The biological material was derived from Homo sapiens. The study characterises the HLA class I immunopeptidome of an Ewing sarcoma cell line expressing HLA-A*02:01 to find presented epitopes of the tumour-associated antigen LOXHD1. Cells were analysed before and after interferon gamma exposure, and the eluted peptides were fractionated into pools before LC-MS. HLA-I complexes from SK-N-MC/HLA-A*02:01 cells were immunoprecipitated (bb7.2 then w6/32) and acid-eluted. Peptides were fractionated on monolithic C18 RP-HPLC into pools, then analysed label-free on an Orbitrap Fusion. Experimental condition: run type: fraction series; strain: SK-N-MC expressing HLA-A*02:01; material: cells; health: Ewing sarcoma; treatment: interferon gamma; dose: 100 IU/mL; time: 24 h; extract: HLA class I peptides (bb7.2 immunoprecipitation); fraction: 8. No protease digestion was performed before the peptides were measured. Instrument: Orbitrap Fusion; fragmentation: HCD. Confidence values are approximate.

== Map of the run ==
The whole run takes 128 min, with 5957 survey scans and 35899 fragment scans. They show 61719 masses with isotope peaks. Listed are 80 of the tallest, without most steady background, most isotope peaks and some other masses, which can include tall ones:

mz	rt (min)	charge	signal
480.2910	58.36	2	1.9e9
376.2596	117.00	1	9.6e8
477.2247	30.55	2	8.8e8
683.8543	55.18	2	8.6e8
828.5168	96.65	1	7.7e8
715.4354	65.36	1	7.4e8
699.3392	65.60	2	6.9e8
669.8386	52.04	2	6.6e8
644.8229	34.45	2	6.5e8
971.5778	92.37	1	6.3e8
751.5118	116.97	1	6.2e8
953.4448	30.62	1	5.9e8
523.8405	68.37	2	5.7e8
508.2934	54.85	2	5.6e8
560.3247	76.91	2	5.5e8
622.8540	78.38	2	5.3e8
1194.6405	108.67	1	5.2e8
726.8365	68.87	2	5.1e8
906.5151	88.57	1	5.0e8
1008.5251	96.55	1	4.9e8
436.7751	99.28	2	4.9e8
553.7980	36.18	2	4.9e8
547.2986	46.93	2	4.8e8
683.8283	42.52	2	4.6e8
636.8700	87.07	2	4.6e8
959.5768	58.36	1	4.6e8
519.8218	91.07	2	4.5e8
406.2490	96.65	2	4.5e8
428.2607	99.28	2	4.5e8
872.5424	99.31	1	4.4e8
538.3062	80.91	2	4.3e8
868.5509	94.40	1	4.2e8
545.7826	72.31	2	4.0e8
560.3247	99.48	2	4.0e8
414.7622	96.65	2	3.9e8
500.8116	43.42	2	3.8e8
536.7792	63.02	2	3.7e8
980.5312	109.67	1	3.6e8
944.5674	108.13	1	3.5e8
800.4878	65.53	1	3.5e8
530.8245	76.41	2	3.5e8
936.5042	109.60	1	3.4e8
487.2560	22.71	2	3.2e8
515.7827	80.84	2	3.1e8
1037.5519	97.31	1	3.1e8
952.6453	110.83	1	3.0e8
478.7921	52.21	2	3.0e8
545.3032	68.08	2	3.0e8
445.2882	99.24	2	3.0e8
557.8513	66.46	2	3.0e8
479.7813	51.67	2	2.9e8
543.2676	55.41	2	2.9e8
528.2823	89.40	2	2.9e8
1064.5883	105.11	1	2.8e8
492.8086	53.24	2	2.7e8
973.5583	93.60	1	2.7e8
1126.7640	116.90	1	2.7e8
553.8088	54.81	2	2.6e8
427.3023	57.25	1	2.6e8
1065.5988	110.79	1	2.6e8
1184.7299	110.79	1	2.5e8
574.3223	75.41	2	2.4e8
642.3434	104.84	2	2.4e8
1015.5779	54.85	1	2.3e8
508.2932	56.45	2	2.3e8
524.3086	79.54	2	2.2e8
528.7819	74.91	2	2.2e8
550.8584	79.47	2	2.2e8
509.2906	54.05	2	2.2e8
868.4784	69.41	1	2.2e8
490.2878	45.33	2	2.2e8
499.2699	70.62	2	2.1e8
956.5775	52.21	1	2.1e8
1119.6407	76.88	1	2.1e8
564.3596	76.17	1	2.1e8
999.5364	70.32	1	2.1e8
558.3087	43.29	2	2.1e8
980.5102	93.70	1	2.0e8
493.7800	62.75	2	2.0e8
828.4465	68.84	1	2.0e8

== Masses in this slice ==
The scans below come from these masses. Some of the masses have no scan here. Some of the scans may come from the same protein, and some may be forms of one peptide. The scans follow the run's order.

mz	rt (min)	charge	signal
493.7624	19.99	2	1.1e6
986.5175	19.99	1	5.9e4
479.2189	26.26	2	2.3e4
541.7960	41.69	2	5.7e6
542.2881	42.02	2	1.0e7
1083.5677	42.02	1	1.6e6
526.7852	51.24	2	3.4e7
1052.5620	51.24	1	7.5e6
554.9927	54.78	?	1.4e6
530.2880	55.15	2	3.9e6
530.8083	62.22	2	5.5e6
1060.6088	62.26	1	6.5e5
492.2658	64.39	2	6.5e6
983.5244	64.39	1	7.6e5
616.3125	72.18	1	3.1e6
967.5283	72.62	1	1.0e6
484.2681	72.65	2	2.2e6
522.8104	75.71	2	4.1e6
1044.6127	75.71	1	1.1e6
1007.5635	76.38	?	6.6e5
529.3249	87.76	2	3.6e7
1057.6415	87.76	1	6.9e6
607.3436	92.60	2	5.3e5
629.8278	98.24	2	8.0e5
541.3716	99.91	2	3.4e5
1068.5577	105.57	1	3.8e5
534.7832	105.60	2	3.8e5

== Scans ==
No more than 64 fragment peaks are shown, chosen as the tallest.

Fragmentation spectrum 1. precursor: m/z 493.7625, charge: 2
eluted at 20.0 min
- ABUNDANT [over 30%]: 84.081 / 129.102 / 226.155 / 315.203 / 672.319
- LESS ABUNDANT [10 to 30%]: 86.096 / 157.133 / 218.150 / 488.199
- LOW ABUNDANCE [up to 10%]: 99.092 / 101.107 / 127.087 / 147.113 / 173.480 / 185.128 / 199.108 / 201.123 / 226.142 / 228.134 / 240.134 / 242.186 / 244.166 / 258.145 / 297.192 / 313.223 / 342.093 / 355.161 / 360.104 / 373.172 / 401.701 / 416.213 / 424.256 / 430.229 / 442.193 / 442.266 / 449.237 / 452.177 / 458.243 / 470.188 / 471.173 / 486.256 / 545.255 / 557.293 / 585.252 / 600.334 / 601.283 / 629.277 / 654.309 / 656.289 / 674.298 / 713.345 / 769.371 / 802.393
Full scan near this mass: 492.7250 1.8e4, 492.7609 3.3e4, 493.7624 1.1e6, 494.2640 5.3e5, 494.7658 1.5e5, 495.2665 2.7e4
Rank 1: ALKEDDPKA (confidence 0.99)
Protein: COP9 signalosome complex subunit 2 (COPS2, P61201)
Annotation:
- 84.081: immonium K-NH3
- 86.096: immonium L/I
- 101.107: immonium K
- 157.133: a2
- 185.128: b2
- 201.123: y2-NH3
- 218.150: y2
- 226.155: internal-PK
- 240.134: internal-KE-H2O
- 242.186: internal-LK
- 258.145: internal-KE
- 297.192: y3-H2O
- 313.223: b3
- 315.203: y3
- 342.093: internal-EDD-H2O
- 355.161: internal-KED-H2O
- 360.104: internal-EDD
- 373.172: internal-KED
- 401.701: y7++
- 424.256: b4-H2O
- 430.229: y4
- 442.266: b4
- 449.237: b8++
- 458.243: y8++
- 486.256: internal-LKED
- 488.199: internal-KEDD
- 545.255: y5
- 557.293: b5
- 654.309: b6-H2O
- 656.289: y6-H2O
- 672.319: b6
- 674.298: y6
- 769.371: b7
- 802.393: y7

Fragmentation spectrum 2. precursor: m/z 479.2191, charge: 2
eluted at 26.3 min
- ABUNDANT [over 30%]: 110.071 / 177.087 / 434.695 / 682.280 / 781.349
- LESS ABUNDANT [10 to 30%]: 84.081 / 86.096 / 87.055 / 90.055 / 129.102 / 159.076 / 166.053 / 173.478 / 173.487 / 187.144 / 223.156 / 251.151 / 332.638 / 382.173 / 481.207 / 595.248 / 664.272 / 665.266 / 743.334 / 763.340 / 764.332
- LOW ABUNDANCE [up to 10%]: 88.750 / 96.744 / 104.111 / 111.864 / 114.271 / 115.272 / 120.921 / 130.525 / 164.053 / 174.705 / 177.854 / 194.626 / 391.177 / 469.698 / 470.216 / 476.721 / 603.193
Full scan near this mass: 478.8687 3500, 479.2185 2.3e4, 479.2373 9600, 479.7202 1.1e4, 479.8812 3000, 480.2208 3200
Rank 1: HLDDNSVSA (confidence 0.95)
Protein: Leucine-rich repeat transmembrane protein FLRT3 (FLRT3, Q9NZU0)
Annotation:
- 86.096: immonium L/I
- 87.055: immonium N
- 90.055: y1
- 110.071: immonium H
- 159.076: y2-H2O
- 177.087: y2
- 223.156: a2
- 251.151: b2
- 332.638: b6-H2O++
- 382.173: b7-H2O++
- 391.177: b7++
- 434.695: b8++
- 470.216: precursor-H2O++
- 481.207: b4
- 595.248: b5
- 664.272: b6-H2O
- 682.280: b6
- 763.340: b7-H2O
- 781.349: b7

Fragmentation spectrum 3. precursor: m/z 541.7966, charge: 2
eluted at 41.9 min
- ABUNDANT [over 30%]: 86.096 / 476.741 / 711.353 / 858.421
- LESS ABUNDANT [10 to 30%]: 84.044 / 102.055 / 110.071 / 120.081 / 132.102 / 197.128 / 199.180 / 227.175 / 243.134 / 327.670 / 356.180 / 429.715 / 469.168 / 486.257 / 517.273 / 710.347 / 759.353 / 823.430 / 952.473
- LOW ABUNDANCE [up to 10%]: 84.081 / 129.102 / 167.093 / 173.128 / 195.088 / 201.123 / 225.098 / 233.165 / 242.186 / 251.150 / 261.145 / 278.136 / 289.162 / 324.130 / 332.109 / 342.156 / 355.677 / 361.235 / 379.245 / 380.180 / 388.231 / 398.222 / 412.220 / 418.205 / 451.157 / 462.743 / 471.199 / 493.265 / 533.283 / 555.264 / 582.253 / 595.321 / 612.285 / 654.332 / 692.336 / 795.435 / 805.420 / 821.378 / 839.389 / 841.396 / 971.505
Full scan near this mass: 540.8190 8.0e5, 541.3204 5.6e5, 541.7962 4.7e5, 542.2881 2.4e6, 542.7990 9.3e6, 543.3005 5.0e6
Rank 1: KLHSEDIEL-[Amidated] (confidence 0.99)
Protein: Ubiquitin carboxyl-terminal hydrolase 24 (USP24, Q9UPU5)
Annotation:
- 84.044: immonium E-H2O
- 84.081: immonium K-NH3
- 86.096: immonium L/I
- 102.055: immonium E
- 110.071: immonium H
- 242.186: b2
- 289.162: b5-H2O++
- 332.109: internal-SED
- 355.677: b6++
- 361.235: b3-H2O
- 379.245: b3
- 412.220: b7++
- 469.168: internal-HSED
- 476.741: b8++
- 533.283: precursor-NH3++
- 595.321: b5
- 692.336: b6-H2O
- 710.347: b6
- 795.435: a7
- 805.420: b7-H2O
- 823.430: b7
- 952.473: b8

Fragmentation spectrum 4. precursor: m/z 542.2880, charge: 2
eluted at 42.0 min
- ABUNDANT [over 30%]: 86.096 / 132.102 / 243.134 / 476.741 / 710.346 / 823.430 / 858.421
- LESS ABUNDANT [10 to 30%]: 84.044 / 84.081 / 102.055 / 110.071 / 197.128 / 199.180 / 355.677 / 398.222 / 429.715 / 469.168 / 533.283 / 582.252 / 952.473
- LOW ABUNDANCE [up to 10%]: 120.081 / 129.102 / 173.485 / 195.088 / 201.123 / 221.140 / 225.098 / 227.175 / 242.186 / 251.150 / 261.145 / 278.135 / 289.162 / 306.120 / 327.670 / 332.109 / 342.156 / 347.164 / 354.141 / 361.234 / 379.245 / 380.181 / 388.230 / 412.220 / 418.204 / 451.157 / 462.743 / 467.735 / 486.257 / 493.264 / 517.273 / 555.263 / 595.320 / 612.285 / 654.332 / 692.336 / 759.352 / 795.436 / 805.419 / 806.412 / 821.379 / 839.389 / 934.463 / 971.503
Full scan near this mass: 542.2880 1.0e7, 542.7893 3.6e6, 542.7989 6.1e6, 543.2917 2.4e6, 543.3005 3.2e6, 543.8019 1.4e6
Against scan 3, this peptide measures about 0.98 Da heavier. Recurring here: scan 3's b3, b5, b6, b6++, b7, b7++, b8 and b8++.
Rank 1: KLHSEDIEL (confidence 0.99)
Protein: Ubiquitin carboxyl-terminal hydrolase 24 (USP24, Q9UPU5)
Annotation:
- 84.044: immonium E-H2O
- 84.081: immonium K-NH3
- 86.096: immonium L/I
- 102.055: immonium E
- 110.071: immonium H
- 132.102: y1
- 225.098: internal-HS
- 242.186: b2
- 243.134: y2-H2O
- 251.150: internal-LH
- 261.145: y2
- 332.109: internal-SED
- 347.164: b6-NH3++
- 354.141: internal-HSE
- 355.677: b6++
- 361.234: b3-H2O
- 379.245: b3
- 412.220: b7++
- 467.735: b8-H2O++
- 469.168: internal-HSED
- 476.741: b8++
- 533.283: precursor-H2O++
- 595.320: b5
- 692.336: b6-H2O
- 710.346: b6
- 795.436: a7
- 805.419: b7-H2O
- 823.430: b7
- 934.463: b8-H2O
- 952.473: b8
Probably co-isolated: ILFGHENRV [z=2] - b2 227.175, y3 388.230, y4 517.273, y5 654.332, y7 858.421, y8 971.503

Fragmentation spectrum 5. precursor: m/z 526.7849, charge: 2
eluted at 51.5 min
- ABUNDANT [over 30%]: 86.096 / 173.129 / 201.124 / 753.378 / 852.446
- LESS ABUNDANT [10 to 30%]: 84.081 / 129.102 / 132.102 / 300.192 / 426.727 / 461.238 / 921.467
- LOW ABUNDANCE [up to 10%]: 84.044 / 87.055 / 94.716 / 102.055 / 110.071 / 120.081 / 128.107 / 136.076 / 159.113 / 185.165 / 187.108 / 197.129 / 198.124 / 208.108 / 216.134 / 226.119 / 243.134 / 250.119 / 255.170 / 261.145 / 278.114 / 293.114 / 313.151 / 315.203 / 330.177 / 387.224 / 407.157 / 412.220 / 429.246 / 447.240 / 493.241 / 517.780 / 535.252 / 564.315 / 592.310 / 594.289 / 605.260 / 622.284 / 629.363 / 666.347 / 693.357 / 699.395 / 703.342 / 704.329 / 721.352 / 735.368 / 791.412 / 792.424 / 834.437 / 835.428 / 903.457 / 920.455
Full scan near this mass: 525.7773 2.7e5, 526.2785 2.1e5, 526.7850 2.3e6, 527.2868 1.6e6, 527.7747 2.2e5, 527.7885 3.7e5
Rank 1: SLVSKNYEI (confidence 0.99)
Protein: Pre-mRNA-splicing factor SPF27 (BCAS2, O75934)
Annotation:
- 84.044: immonium E-H2O
- 84.081: immonium K-NH3
- 86.096: immonium L/I
- 87.055: immonium N
- 102.055: immonium E
- 132.102: y1
- 136.076: immonium Y
- 159.113: internal-VS-CO
- 173.129: a2
- 187.108: internal-VS
- 198.124: internal-SK-H2O
- 201.124: b2
- 216.134: internal-SK
- 243.134: y2-H2O
- 250.119: internal-NY-CO
- 261.145: y2
- 278.114: internal-NY
- 293.114: internal-YE
- 300.192: b3
- 315.203: internal-VSK
- 330.177: internal-SKN
- 387.224: b4
- 407.157: internal-NYE
- 426.727: y7++
- 429.246: internal-VSKN
- 461.238: b8++
- 493.241: internal-SKNY
- 517.780: precursor-H2O++
- 535.252: internal-KNYE
- 629.363: b6
- 666.347: y5
- 735.368: y6-H2O
- 753.378: y6
- 792.424: b7
- 834.437: y7-H2O
- 835.428: y7-NH3
- 852.446: y7
- 903.457: b8-H2O
- 921.467: b8

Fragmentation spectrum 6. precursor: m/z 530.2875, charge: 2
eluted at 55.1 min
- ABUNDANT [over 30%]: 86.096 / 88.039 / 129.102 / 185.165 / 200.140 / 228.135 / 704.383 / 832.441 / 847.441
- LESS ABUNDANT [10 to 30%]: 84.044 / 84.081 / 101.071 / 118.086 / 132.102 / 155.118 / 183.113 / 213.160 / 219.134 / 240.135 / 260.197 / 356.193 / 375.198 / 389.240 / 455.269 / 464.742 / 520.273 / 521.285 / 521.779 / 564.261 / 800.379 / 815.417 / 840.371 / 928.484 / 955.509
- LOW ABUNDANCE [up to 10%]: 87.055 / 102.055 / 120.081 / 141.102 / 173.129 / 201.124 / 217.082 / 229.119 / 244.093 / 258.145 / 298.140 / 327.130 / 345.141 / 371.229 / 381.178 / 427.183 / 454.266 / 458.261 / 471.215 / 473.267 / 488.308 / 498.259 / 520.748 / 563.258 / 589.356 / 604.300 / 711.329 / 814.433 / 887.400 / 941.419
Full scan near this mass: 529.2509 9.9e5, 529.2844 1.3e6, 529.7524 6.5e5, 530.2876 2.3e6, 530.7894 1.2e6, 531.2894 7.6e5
Rank 1: NLQDTVEKI (confidence 0.99)
Protein: Protein mono-ADP-ribosyltransferase PARP4 (PARP4, Q9UKK3)
Annotation:
- 84.044: immonium E-H2O
- 84.081: immonium K-NH3
- 86.096: immonium L/I
- 87.055: a1
- 88.039: immonium D
- 101.071: immonium Q
- 102.055: immonium E
- 132.102: y1
- 173.129: internal-TV-CO
- 183.113: internal-TV-H2O
- 200.140: a2
- 201.124: internal-TV
- 217.082: internal-DT
- 228.135: b2
- 229.119: internal-VE
- 240.135: internal-EK-H2O
- 244.093: internal-QD
- 258.145: internal-EK
- 260.197: y2
- 327.130: internal-QDT-H2O
- 345.141: internal-QDT
- 356.193: b3
- 371.229: y3-H2O
- 389.240: y3
- 458.261: internal-TVEK
- 464.742: b8++
- 471.215: b4
- 473.267: y8++
- 488.308: y4
- 521.285: precursor-H2O++
- 521.779: precursor-NH3++
- 589.356: y5
- 704.383: y6
- 800.379: b7
- 814.433: y7-H2O
- 815.417: y7-NH3
- 832.441: y7

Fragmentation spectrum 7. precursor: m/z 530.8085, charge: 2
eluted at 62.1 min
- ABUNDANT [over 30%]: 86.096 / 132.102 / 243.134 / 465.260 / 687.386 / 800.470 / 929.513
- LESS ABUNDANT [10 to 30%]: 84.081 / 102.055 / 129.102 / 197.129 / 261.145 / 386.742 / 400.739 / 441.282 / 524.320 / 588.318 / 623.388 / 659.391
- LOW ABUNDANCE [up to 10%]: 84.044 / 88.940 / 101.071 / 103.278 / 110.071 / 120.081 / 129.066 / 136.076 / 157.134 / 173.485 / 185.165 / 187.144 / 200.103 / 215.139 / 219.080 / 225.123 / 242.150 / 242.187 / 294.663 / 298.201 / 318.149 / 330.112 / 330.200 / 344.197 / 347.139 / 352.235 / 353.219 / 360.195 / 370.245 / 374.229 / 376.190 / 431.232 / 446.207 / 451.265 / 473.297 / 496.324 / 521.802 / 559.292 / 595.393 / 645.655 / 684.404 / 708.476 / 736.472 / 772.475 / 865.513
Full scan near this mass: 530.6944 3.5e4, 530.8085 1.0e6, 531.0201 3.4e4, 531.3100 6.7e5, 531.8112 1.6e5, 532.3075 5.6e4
Rank 1: KLQAM[Oxidation]VIEI (confidence 0.99)
Protein: Cyclic AMP-responsive element-binding protein 3 (CREB3, O43889)
Annotation:
- 84.044: immonium E-H2O
- 84.081: immonium K-NH3
- 86.096: immonium L/I
- 101.071: immonium Q
- 102.055: immonium E
- 132.102: y1
- 200.103: internal-QA
- 219.080: internal-AM[Oxidation]
- 242.150: internal-LQ
- 242.187: b2
- 243.134: y2-H2O
- 261.145: y2
- 294.663: b5++
- 318.149: internal-AM[Oxidation]V
- 344.197: b6++
- 347.139: internal-QAM[Oxidation]
- 352.235: b3-H2O
- 353.219: b3-NH3
- 360.195: internal-M[Oxidation]VI
- 370.245: b3
- 374.229: y3
- 400.739: b7++
- 431.232: internal-AM[Oxidation]VI
- 441.282: b4
- 446.207: internal-QAM[Oxidation]V
- 465.260: b8++
- 473.297: y4
- 521.802: precursor-H2O++
- 524.320: b5-CH4SO
- 588.318: b5
- 623.388: b6-CH4SO
- 659.391: a6
- 687.386: b6
- 736.472: b7-CH4SO
- 772.475: a7
- 800.470: b7
- 865.513: b8-CH4SO
- 929.513: b8

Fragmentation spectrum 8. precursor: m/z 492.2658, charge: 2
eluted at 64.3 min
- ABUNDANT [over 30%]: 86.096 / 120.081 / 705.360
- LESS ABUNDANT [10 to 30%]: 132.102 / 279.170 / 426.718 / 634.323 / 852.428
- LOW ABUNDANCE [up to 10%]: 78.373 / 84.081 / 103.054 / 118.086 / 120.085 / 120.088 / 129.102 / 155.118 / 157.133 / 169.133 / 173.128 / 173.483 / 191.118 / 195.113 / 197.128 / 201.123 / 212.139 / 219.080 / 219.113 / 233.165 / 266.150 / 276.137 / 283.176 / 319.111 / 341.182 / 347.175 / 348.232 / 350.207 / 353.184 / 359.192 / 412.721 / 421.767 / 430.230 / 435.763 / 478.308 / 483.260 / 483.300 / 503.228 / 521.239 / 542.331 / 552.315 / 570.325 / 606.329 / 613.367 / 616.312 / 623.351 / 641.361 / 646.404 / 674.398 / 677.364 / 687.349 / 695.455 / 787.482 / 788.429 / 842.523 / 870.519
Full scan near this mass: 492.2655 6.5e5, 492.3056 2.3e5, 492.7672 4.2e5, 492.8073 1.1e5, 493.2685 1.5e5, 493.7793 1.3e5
Rank 1: KM[Oxidation]ASSLAFL (confidence 0.99)
Protein: Butyrophilin subfamily 3 member A2 (BTN3A2, P78410) (or a close relative)
Annotation:
- 84.081: immonium K-NH3
- 86.096: immonium L/I
- 120.081: immonium F
- 132.102: y1
- 173.128: internal-SL-CO
- 191.118: internal-AF-CO
- 201.123: internal-SL
- 212.139: b2-CH4SO
- 219.080: internal-M[Oxidation]A
- 219.113: internal-AF
- 276.137: b2
- 279.170: y2
- 283.176: b3-CH4SO
- 347.175: b3
- 350.207: y3
- 353.184: b7++
- 359.192: internal-ASSL
- 426.718: b8++
- 483.260: precursor-H2O++
- 503.228: b5-H2O
- 521.239: b5
- 570.325: b6-CH4SO
- 606.329: a6
- 616.312: b6-H2O
- 634.323: b6
- 641.361: b7-CH4SO
- 677.364: a7
- 687.349: b7-H2O
- 705.360: b7
- 788.429: b8-CH4SO
- 852.428: b8

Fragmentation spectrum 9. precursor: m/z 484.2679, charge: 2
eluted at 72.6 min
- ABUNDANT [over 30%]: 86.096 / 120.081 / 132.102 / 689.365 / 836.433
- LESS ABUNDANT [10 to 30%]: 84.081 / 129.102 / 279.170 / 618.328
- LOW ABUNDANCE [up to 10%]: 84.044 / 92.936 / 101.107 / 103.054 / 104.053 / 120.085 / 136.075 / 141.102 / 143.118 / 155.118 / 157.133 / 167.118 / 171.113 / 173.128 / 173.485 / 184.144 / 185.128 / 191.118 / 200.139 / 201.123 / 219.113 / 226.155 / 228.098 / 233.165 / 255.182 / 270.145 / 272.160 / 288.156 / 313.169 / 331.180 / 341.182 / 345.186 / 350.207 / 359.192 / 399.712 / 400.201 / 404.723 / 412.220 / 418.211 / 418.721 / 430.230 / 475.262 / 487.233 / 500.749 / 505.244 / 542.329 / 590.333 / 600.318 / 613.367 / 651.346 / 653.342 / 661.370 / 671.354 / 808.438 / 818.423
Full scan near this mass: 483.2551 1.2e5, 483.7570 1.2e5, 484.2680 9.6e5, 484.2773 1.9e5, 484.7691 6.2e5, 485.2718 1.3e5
Against scan 8, the neutral mass is about 16.00 Da lighter. The peaks in common include scan 8's y1, y2 and y3. Moved by the same mass, divided by the ion's charge: that scan's b3 to 331.180, b5 to 505.244, b6 to 618.328, b7 to 689.365, b7++ to 345.186.
Rank 1: KMASSLAFL (confidence 0.99)
Protein: Butyrophilin subfamily 3 member A2 (BTN3A2, P78410) (or a close relative)
Annotation:
- 84.081: immonium K-NH3
- 86.096: immonium L/I
- 101.107: a1
- 104.053: immonium M
- 120.081: immonium F
- 132.102: y1
- 157.133: internal-LA-CO
- 173.128: internal-SL-CO
- 185.128: internal-LA
- 191.118: internal-AF-CO
- 201.123: internal-SL
- 219.113: internal-AF
- 270.145: internal-SSL-H2O
- 272.160: internal-SLA
- 279.170: y2
- 288.156: internal-SSL
- 313.169: b3-H2O
- 331.180: b3
- 345.186: b7++
- 350.207: y3
- 359.192: internal-ASSL
- 400.201: b4-H2O
- 418.211: b4
- 418.721: b8++
- 475.262: precursor-H2O++
- 487.233: b5-H2O
- 505.244: b5
- 590.333: a6
- 600.318: b6-H2O
- 618.328: b6
- 661.370: a7
- 671.354: b7-H2O
- 689.365: b7
- 808.438: a8
- 818.423: b8-H2O
- 836.433: b8

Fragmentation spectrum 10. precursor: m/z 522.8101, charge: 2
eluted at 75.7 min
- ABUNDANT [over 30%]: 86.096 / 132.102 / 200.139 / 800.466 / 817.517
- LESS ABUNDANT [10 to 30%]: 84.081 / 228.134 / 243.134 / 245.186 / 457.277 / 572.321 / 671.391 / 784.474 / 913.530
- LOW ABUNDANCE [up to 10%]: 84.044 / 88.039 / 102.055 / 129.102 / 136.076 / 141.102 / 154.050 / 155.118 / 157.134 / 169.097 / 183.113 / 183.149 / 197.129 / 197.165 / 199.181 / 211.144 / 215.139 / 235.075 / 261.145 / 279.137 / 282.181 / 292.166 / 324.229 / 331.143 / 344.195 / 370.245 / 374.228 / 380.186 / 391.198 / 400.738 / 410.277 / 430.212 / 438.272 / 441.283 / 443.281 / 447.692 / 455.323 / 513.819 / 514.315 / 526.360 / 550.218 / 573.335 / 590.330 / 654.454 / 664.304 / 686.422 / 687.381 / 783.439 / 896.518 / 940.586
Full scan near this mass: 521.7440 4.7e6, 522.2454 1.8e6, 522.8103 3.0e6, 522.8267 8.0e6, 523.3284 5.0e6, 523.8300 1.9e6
Against scan 7, this peptide measures about 16.00 Da lighter. Recurring here: that scan's b3, b4, y1, y2 and y3. Shifted by that mass: that scan's b5 to 572.321, b6 to 671.391, b7 to 784.474.
Rank 1: KLQAMVIEI (confidence 0.99)
Protein: Cyclic AMP-responsive element-binding protein 3 (CREB3, O43889)
Annotation:
- 84.044: immonium E-H2O
- 84.081: immonium K-NH3
- 86.096: immonium L/I
- 102.055: immonium E
- 132.102: y1
- 243.134: y2-H2O
- 261.145: y2
- 331.143: internal-QAM
- 370.245: b3
- 374.228: y3
- 430.212: internal-QAMV
- 441.283: b4
- 572.321: b5
- 671.391: b6
- 784.474: b7
Probably co-isolated: NLYKAPILL [z=2] - b2 228.134, y2 245.186, b3 391.198, y4 455.323, y5 526.360, b5 590.330, y6 654.454, b6 687.381, b7 800.466, y7 817.517

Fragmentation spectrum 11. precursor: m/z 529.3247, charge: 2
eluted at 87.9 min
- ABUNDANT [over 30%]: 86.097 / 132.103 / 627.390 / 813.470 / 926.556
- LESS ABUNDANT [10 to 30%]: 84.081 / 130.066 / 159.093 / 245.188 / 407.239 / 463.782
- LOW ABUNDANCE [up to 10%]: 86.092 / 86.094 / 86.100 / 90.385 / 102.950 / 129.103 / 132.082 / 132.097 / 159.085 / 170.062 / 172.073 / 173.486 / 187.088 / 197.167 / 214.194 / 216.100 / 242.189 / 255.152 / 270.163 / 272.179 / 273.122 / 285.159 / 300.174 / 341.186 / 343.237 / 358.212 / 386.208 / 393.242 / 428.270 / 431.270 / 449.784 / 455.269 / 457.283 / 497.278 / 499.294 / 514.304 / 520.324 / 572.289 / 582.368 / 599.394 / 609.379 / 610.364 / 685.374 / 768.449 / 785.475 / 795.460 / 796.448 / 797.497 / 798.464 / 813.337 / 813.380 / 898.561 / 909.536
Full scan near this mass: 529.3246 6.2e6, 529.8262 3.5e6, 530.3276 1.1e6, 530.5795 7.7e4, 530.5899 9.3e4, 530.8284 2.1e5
Rank 1: KLTNGIWIL (confidence 0.99)
Protein: AP-2 complex subunit beta (AP2B1, P63010)
Annotation:
- 84.081: immonium K-NH3
- 86.097: immonium L/I
- 132.103: y1
- 159.093: immonium W
- 172.073: internal-NG
- 214.194: a2
- 216.100: internal-TN
- 242.189: b2
- 245.188: y2
- 272.179: internal-IW-CO
- 273.122: internal-TNG
- 285.159: internal-NGI
- 300.174: internal-IW
- 343.237: b3
- 386.208: internal-LTNG
- 407.239: b7++
- 431.270: y3
- 455.269: b8-NH3++
- 457.283: b4
- 463.782: b8++
- 497.278: b5-NH3
- 514.304: b5
- 520.324: precursor-H2O++
- 599.394: a6
- 609.379: b6-H2O
- 610.364: b6-NH3
- 627.390: b6
- 785.475: a7
- 795.460: b7-H2O
- 796.448: b7-NH3
- 798.464: y7-H2O
- 813.470: b7
- 898.561: a8
- 909.536: b8-NH3
- 926.556: b8

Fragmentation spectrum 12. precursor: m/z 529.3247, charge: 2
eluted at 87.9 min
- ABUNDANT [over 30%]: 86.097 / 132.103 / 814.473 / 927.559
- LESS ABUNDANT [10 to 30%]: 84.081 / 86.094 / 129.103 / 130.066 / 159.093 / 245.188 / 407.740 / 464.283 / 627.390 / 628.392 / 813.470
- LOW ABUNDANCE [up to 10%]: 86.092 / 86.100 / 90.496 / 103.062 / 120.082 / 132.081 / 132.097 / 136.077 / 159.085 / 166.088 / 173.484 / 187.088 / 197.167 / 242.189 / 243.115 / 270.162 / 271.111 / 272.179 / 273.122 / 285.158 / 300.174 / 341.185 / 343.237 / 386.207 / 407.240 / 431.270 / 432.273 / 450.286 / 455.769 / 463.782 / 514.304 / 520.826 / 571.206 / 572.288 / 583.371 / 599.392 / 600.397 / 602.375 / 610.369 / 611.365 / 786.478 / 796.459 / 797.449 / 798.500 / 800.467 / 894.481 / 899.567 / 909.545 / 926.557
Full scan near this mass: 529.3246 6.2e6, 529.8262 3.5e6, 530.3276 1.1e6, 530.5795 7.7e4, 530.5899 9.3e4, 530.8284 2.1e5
Same precursor as scan 11 and at about the same time. Recurring here: that scan's b6, b7, b7++, b8, b8++, y1, y2 and y3.
Rank 1: KLTNGIWIL (confidence 0.99)
Protein: AP-2 complex subunit beta (AP2B1, P63010)
Annotation:
- 84.081: immonium K-NH3
- 86.097: immonium L/I
- 132.103: y1
- 159.093: immonium W
- 242.189: b2
- 245.188: y2
- 273.122: internal-TNG
- 285.158: internal-NGI
- 343.237: b3
- 386.207: internal-LTNG
- 407.240: b7++
- 431.270: y3
- 463.782: b8++
- 514.304: b5
- 599.392: a6
- 610.369: b6-NH3
- 627.390: b6
- 813.470: b7
- 926.557: b8

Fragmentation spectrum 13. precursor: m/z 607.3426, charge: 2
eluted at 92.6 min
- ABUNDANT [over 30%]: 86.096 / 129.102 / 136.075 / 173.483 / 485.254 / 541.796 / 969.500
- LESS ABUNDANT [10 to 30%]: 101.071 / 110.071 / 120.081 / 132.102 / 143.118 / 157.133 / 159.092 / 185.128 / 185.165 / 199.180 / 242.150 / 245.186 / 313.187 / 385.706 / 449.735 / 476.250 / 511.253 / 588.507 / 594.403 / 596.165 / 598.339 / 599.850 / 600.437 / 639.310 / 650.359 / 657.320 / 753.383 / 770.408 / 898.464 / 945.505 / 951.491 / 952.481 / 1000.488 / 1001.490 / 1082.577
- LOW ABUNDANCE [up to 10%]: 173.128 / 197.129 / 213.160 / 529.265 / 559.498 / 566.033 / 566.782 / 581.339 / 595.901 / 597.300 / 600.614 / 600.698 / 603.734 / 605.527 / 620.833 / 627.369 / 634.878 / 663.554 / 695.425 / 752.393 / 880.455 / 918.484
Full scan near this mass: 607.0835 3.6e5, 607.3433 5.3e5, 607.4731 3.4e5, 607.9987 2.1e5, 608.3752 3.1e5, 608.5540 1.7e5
Rank 1: QLASEQLQALL (confidence 0.99)
Protein: Protein mono-ADP-ribosyltransferase PARP4 (PARP4, Q9UKK3)
Annotation:
- 86.096: immonium L/I
- 101.071: a1
- 132.102: y1
- 242.150: b2
- 245.186: y2
- 313.187: b3
- 511.253: b5-H2O
- 529.265: b5
- 598.339: precursor-H2O++
- 639.310: b6-H2O
- 657.320: b6
- 752.393: b7-H2O
- 753.383: b7-NH3
- 770.408: b7
- 880.455: b8-H2O
- 898.464: b8
- 951.491: b9-H2O
- 952.481: b9-NH3
- 969.500: b9
- 1082.577: b10

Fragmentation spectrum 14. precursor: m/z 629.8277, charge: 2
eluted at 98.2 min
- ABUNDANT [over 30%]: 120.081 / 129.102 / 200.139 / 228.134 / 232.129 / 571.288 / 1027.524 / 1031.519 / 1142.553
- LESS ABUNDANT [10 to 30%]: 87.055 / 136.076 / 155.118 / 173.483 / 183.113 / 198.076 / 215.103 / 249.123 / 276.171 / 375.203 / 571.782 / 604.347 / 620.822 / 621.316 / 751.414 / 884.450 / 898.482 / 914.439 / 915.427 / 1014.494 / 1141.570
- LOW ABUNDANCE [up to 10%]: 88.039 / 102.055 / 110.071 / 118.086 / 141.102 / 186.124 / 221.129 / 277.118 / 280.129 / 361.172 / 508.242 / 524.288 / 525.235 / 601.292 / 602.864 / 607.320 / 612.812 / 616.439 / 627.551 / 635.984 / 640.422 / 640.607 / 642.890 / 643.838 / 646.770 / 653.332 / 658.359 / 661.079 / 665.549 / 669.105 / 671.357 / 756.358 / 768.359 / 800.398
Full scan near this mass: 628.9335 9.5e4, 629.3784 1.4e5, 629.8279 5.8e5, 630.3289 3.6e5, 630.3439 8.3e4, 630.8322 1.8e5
Rank 1: NLFKTFFENV (confidence 0.99)
Protein: Ubiquitin carboxyl-terminal hydrolase 24 (USP24, Q9UPU5)
Annotation:
- 87.055: a1
- 102.055: immonium E
- 118.086: y1
- 120.081: immonium F
- 200.139: a2
- 215.103: y2-NH3
- 221.129: internal-TF-CO
- 228.134: b2
- 232.129: y2
- 249.123: internal-TF
- 276.171: internal-FK
- 277.118: internal-FE
- 361.172: y3
- 375.203: b3
- 508.242: y4
- 524.288: internal-FKTF
- 525.235: internal-TFFE
- 571.288: b9++
- 604.347: b5
- 620.822: precursor-H2O++
- 621.316: precursor-NH3++
- 751.414: b6
- 756.358: y6
- 884.450: y7
- 898.482: b7
- 1014.494: y8-NH3
- 1027.524: b8
- 1031.519: y8
- 1141.570: b9

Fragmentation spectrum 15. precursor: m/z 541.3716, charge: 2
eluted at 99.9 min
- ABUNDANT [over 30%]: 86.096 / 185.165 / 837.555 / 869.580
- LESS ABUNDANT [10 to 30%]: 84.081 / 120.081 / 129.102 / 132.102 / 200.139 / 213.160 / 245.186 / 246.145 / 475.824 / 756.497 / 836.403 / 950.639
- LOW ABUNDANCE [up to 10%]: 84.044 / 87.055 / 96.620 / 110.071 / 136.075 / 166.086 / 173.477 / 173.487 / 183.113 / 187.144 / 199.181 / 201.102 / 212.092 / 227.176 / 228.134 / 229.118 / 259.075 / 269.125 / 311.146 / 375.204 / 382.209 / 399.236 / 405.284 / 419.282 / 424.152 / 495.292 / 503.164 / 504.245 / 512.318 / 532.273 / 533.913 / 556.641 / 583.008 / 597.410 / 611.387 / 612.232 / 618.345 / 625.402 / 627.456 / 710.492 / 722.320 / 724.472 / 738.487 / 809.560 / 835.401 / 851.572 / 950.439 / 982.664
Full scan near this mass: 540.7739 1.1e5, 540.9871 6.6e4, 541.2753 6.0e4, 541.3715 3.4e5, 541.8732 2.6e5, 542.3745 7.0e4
Rank 1: VIIERLLLL (confidence 0.99)
Protein: Ubiquitin carboxyl-terminal hydrolase 24 (USP24, Q9UPU5)
Annotation:
- 84.044: immonium E-H2O
- 86.096: immonium L/I
- 132.102: y1
- 185.165: a2
- 213.160: b2
- 227.176: y2-H2O
- 245.186: y2
- 399.236: internal-IER
- 419.282: b7++
- 475.824: b8++
- 512.318: internal-IIER
- 611.387: b5
- 627.456: y5
- 724.472: b6
- 738.487: y6-H2O
- 756.497: y6
- 809.560: a7
- 837.555: b7
- 851.572: y7-H2O
- 869.580: y7
- 950.639: b8
- 982.664: y8
Probably co-isolated: NLFEM[Oxidation]AINL [z=2] - b2 228.134, y2 246.145, b3 375.204, b4 504.245, b6 722.320, b7 835.401

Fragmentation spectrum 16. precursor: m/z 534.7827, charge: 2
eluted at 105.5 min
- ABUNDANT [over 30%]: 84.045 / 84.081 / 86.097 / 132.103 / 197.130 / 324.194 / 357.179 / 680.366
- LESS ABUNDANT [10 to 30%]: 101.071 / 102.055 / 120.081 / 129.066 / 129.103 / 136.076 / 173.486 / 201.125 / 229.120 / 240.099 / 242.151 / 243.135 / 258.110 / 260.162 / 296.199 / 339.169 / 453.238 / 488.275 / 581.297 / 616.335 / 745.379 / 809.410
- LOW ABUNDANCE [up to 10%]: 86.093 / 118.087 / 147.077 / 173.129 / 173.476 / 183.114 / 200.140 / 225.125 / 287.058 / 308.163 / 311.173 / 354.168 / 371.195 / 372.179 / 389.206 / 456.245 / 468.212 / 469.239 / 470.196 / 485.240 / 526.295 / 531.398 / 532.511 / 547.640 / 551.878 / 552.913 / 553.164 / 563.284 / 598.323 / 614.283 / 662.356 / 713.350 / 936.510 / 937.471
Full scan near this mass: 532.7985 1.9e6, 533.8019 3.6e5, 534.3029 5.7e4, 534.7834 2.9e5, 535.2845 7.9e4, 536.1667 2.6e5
Rank 1: [Gln->pyro-Glu]-QLVEQVEQI (confidence 0.99)
Protein: Transmembrane emp24 domain-containing protein 9 (TMED9, Q9BVK6)
Annotation:
- 84.045: a1
- 86.097: immonium L/I
- 101.071: immonium Q
- 102.055: immonium E
- 132.103: y1
- 197.130: a2
- 201.125: internal-VE-CO
- 225.125: b2
- 229.120: internal-VE
- 240.099: internal-EQ-H2O
- 242.151: y2-H2O
- 243.135: y2-NH3
- 258.110: internal-EQ
- 260.162: y2
- 296.199: a3
- 324.194: b3
- 339.169: internal-VEQ-H2O
- 357.179: internal-VEQ
- 371.195: y3-H2O
- 372.179: y3-NH3
- 389.206: y3
- 453.238: b4
- 456.245: internal-VEQV
- 485.240: internal-QVEQ
- 488.275: y4
- 563.284: b5-H2O
- 581.297: b5
- 598.323: y5-H2O
- 616.335: y5
- 662.356: b6-H2O
- 680.366: b6
- 745.379: y6
- 809.410: b7
- 937.471: b8

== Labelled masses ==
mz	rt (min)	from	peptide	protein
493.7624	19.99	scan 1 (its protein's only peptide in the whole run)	ALKEDDPKA	COPS2 (rests on one peptide)
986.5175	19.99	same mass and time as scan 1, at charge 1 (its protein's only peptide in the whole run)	ALKEDDPKA	COPS2 (rests on one peptide)
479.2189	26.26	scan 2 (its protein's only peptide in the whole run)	HLDDNSVSA	FLRT3 (rests on one peptide)
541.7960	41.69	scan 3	KLHSEDIEL-[Amidated]	USP24
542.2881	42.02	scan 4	KLHSEDIEL	USP24
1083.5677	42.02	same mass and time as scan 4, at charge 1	KLHSEDIEL	USP24
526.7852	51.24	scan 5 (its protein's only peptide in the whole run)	SLVSKNYEI	BCAS2 (rests on one peptide)
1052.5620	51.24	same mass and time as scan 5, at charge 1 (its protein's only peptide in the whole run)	SLVSKNYEI	BCAS2 (rests on one peptide)
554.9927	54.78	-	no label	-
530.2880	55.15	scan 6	NLQDTVEKI	PARP4
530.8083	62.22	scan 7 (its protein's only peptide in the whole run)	KLQAM[Oxidation]VIEI	CREB3 (rests on one peptide)
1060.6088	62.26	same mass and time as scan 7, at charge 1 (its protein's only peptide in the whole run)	KLQAM[Oxidation]VIEI	CREB3 (rests on one peptide)
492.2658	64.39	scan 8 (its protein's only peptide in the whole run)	KM[Oxidation]ASSLAFL	BTN3A2 (or a close relative) (rests on one peptide)
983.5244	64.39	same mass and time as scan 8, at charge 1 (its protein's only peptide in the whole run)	KM[Oxidation]ASSLAFL	BTN3A2 (or a close relative) (rests on one peptide)
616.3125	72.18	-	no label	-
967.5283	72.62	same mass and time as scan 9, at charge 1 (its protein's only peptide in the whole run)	KMASSLAFL	BTN3A2 (or a close relative) (rests on one peptide)
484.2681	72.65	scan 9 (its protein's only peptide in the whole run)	KMASSLAFL	BTN3A2 (or a close relative) (rests on one peptide)
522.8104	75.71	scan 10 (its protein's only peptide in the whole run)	KLQAMVIEI	CREB3 (rests on one peptide)
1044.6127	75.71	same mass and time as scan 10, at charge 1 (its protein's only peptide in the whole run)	KLQAMVIEI	CREB3 (rests on one peptide)
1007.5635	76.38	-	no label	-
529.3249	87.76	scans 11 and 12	KLTNGIWIL	AP2B1
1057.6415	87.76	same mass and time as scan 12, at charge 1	KLTNGIWIL	AP2B1
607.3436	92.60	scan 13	QLASEQLQALL	PARP4
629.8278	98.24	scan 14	NLFKTFFENV	USP24
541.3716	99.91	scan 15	VIIERLLLL	USP24
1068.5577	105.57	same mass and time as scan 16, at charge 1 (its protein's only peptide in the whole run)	[Gln->pyro-Glu]-QLVEQVEQI	TMED9 (rests on one peptide)
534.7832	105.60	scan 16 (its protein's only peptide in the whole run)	[Gln->pyro-Glu]-QLVEQVEQI	TMED9 (rests on one peptide)

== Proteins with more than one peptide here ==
- Scans 3, 4, 14 and 15: 3 peptides of Ubiquitin carboxyl-terminal hydrolase 24 (USP24, Q9UPU5). These scans cover residues 300-308, 790-799 and 922-930 of its 2620 residues.
- Scans 6 and 13: 2 peptides of Protein mono-ADP-ribosyltransferase PARP4 (PARP4, Q9UKK3). These scans cover residues 239-249 and 764-772 of its 1724 residues.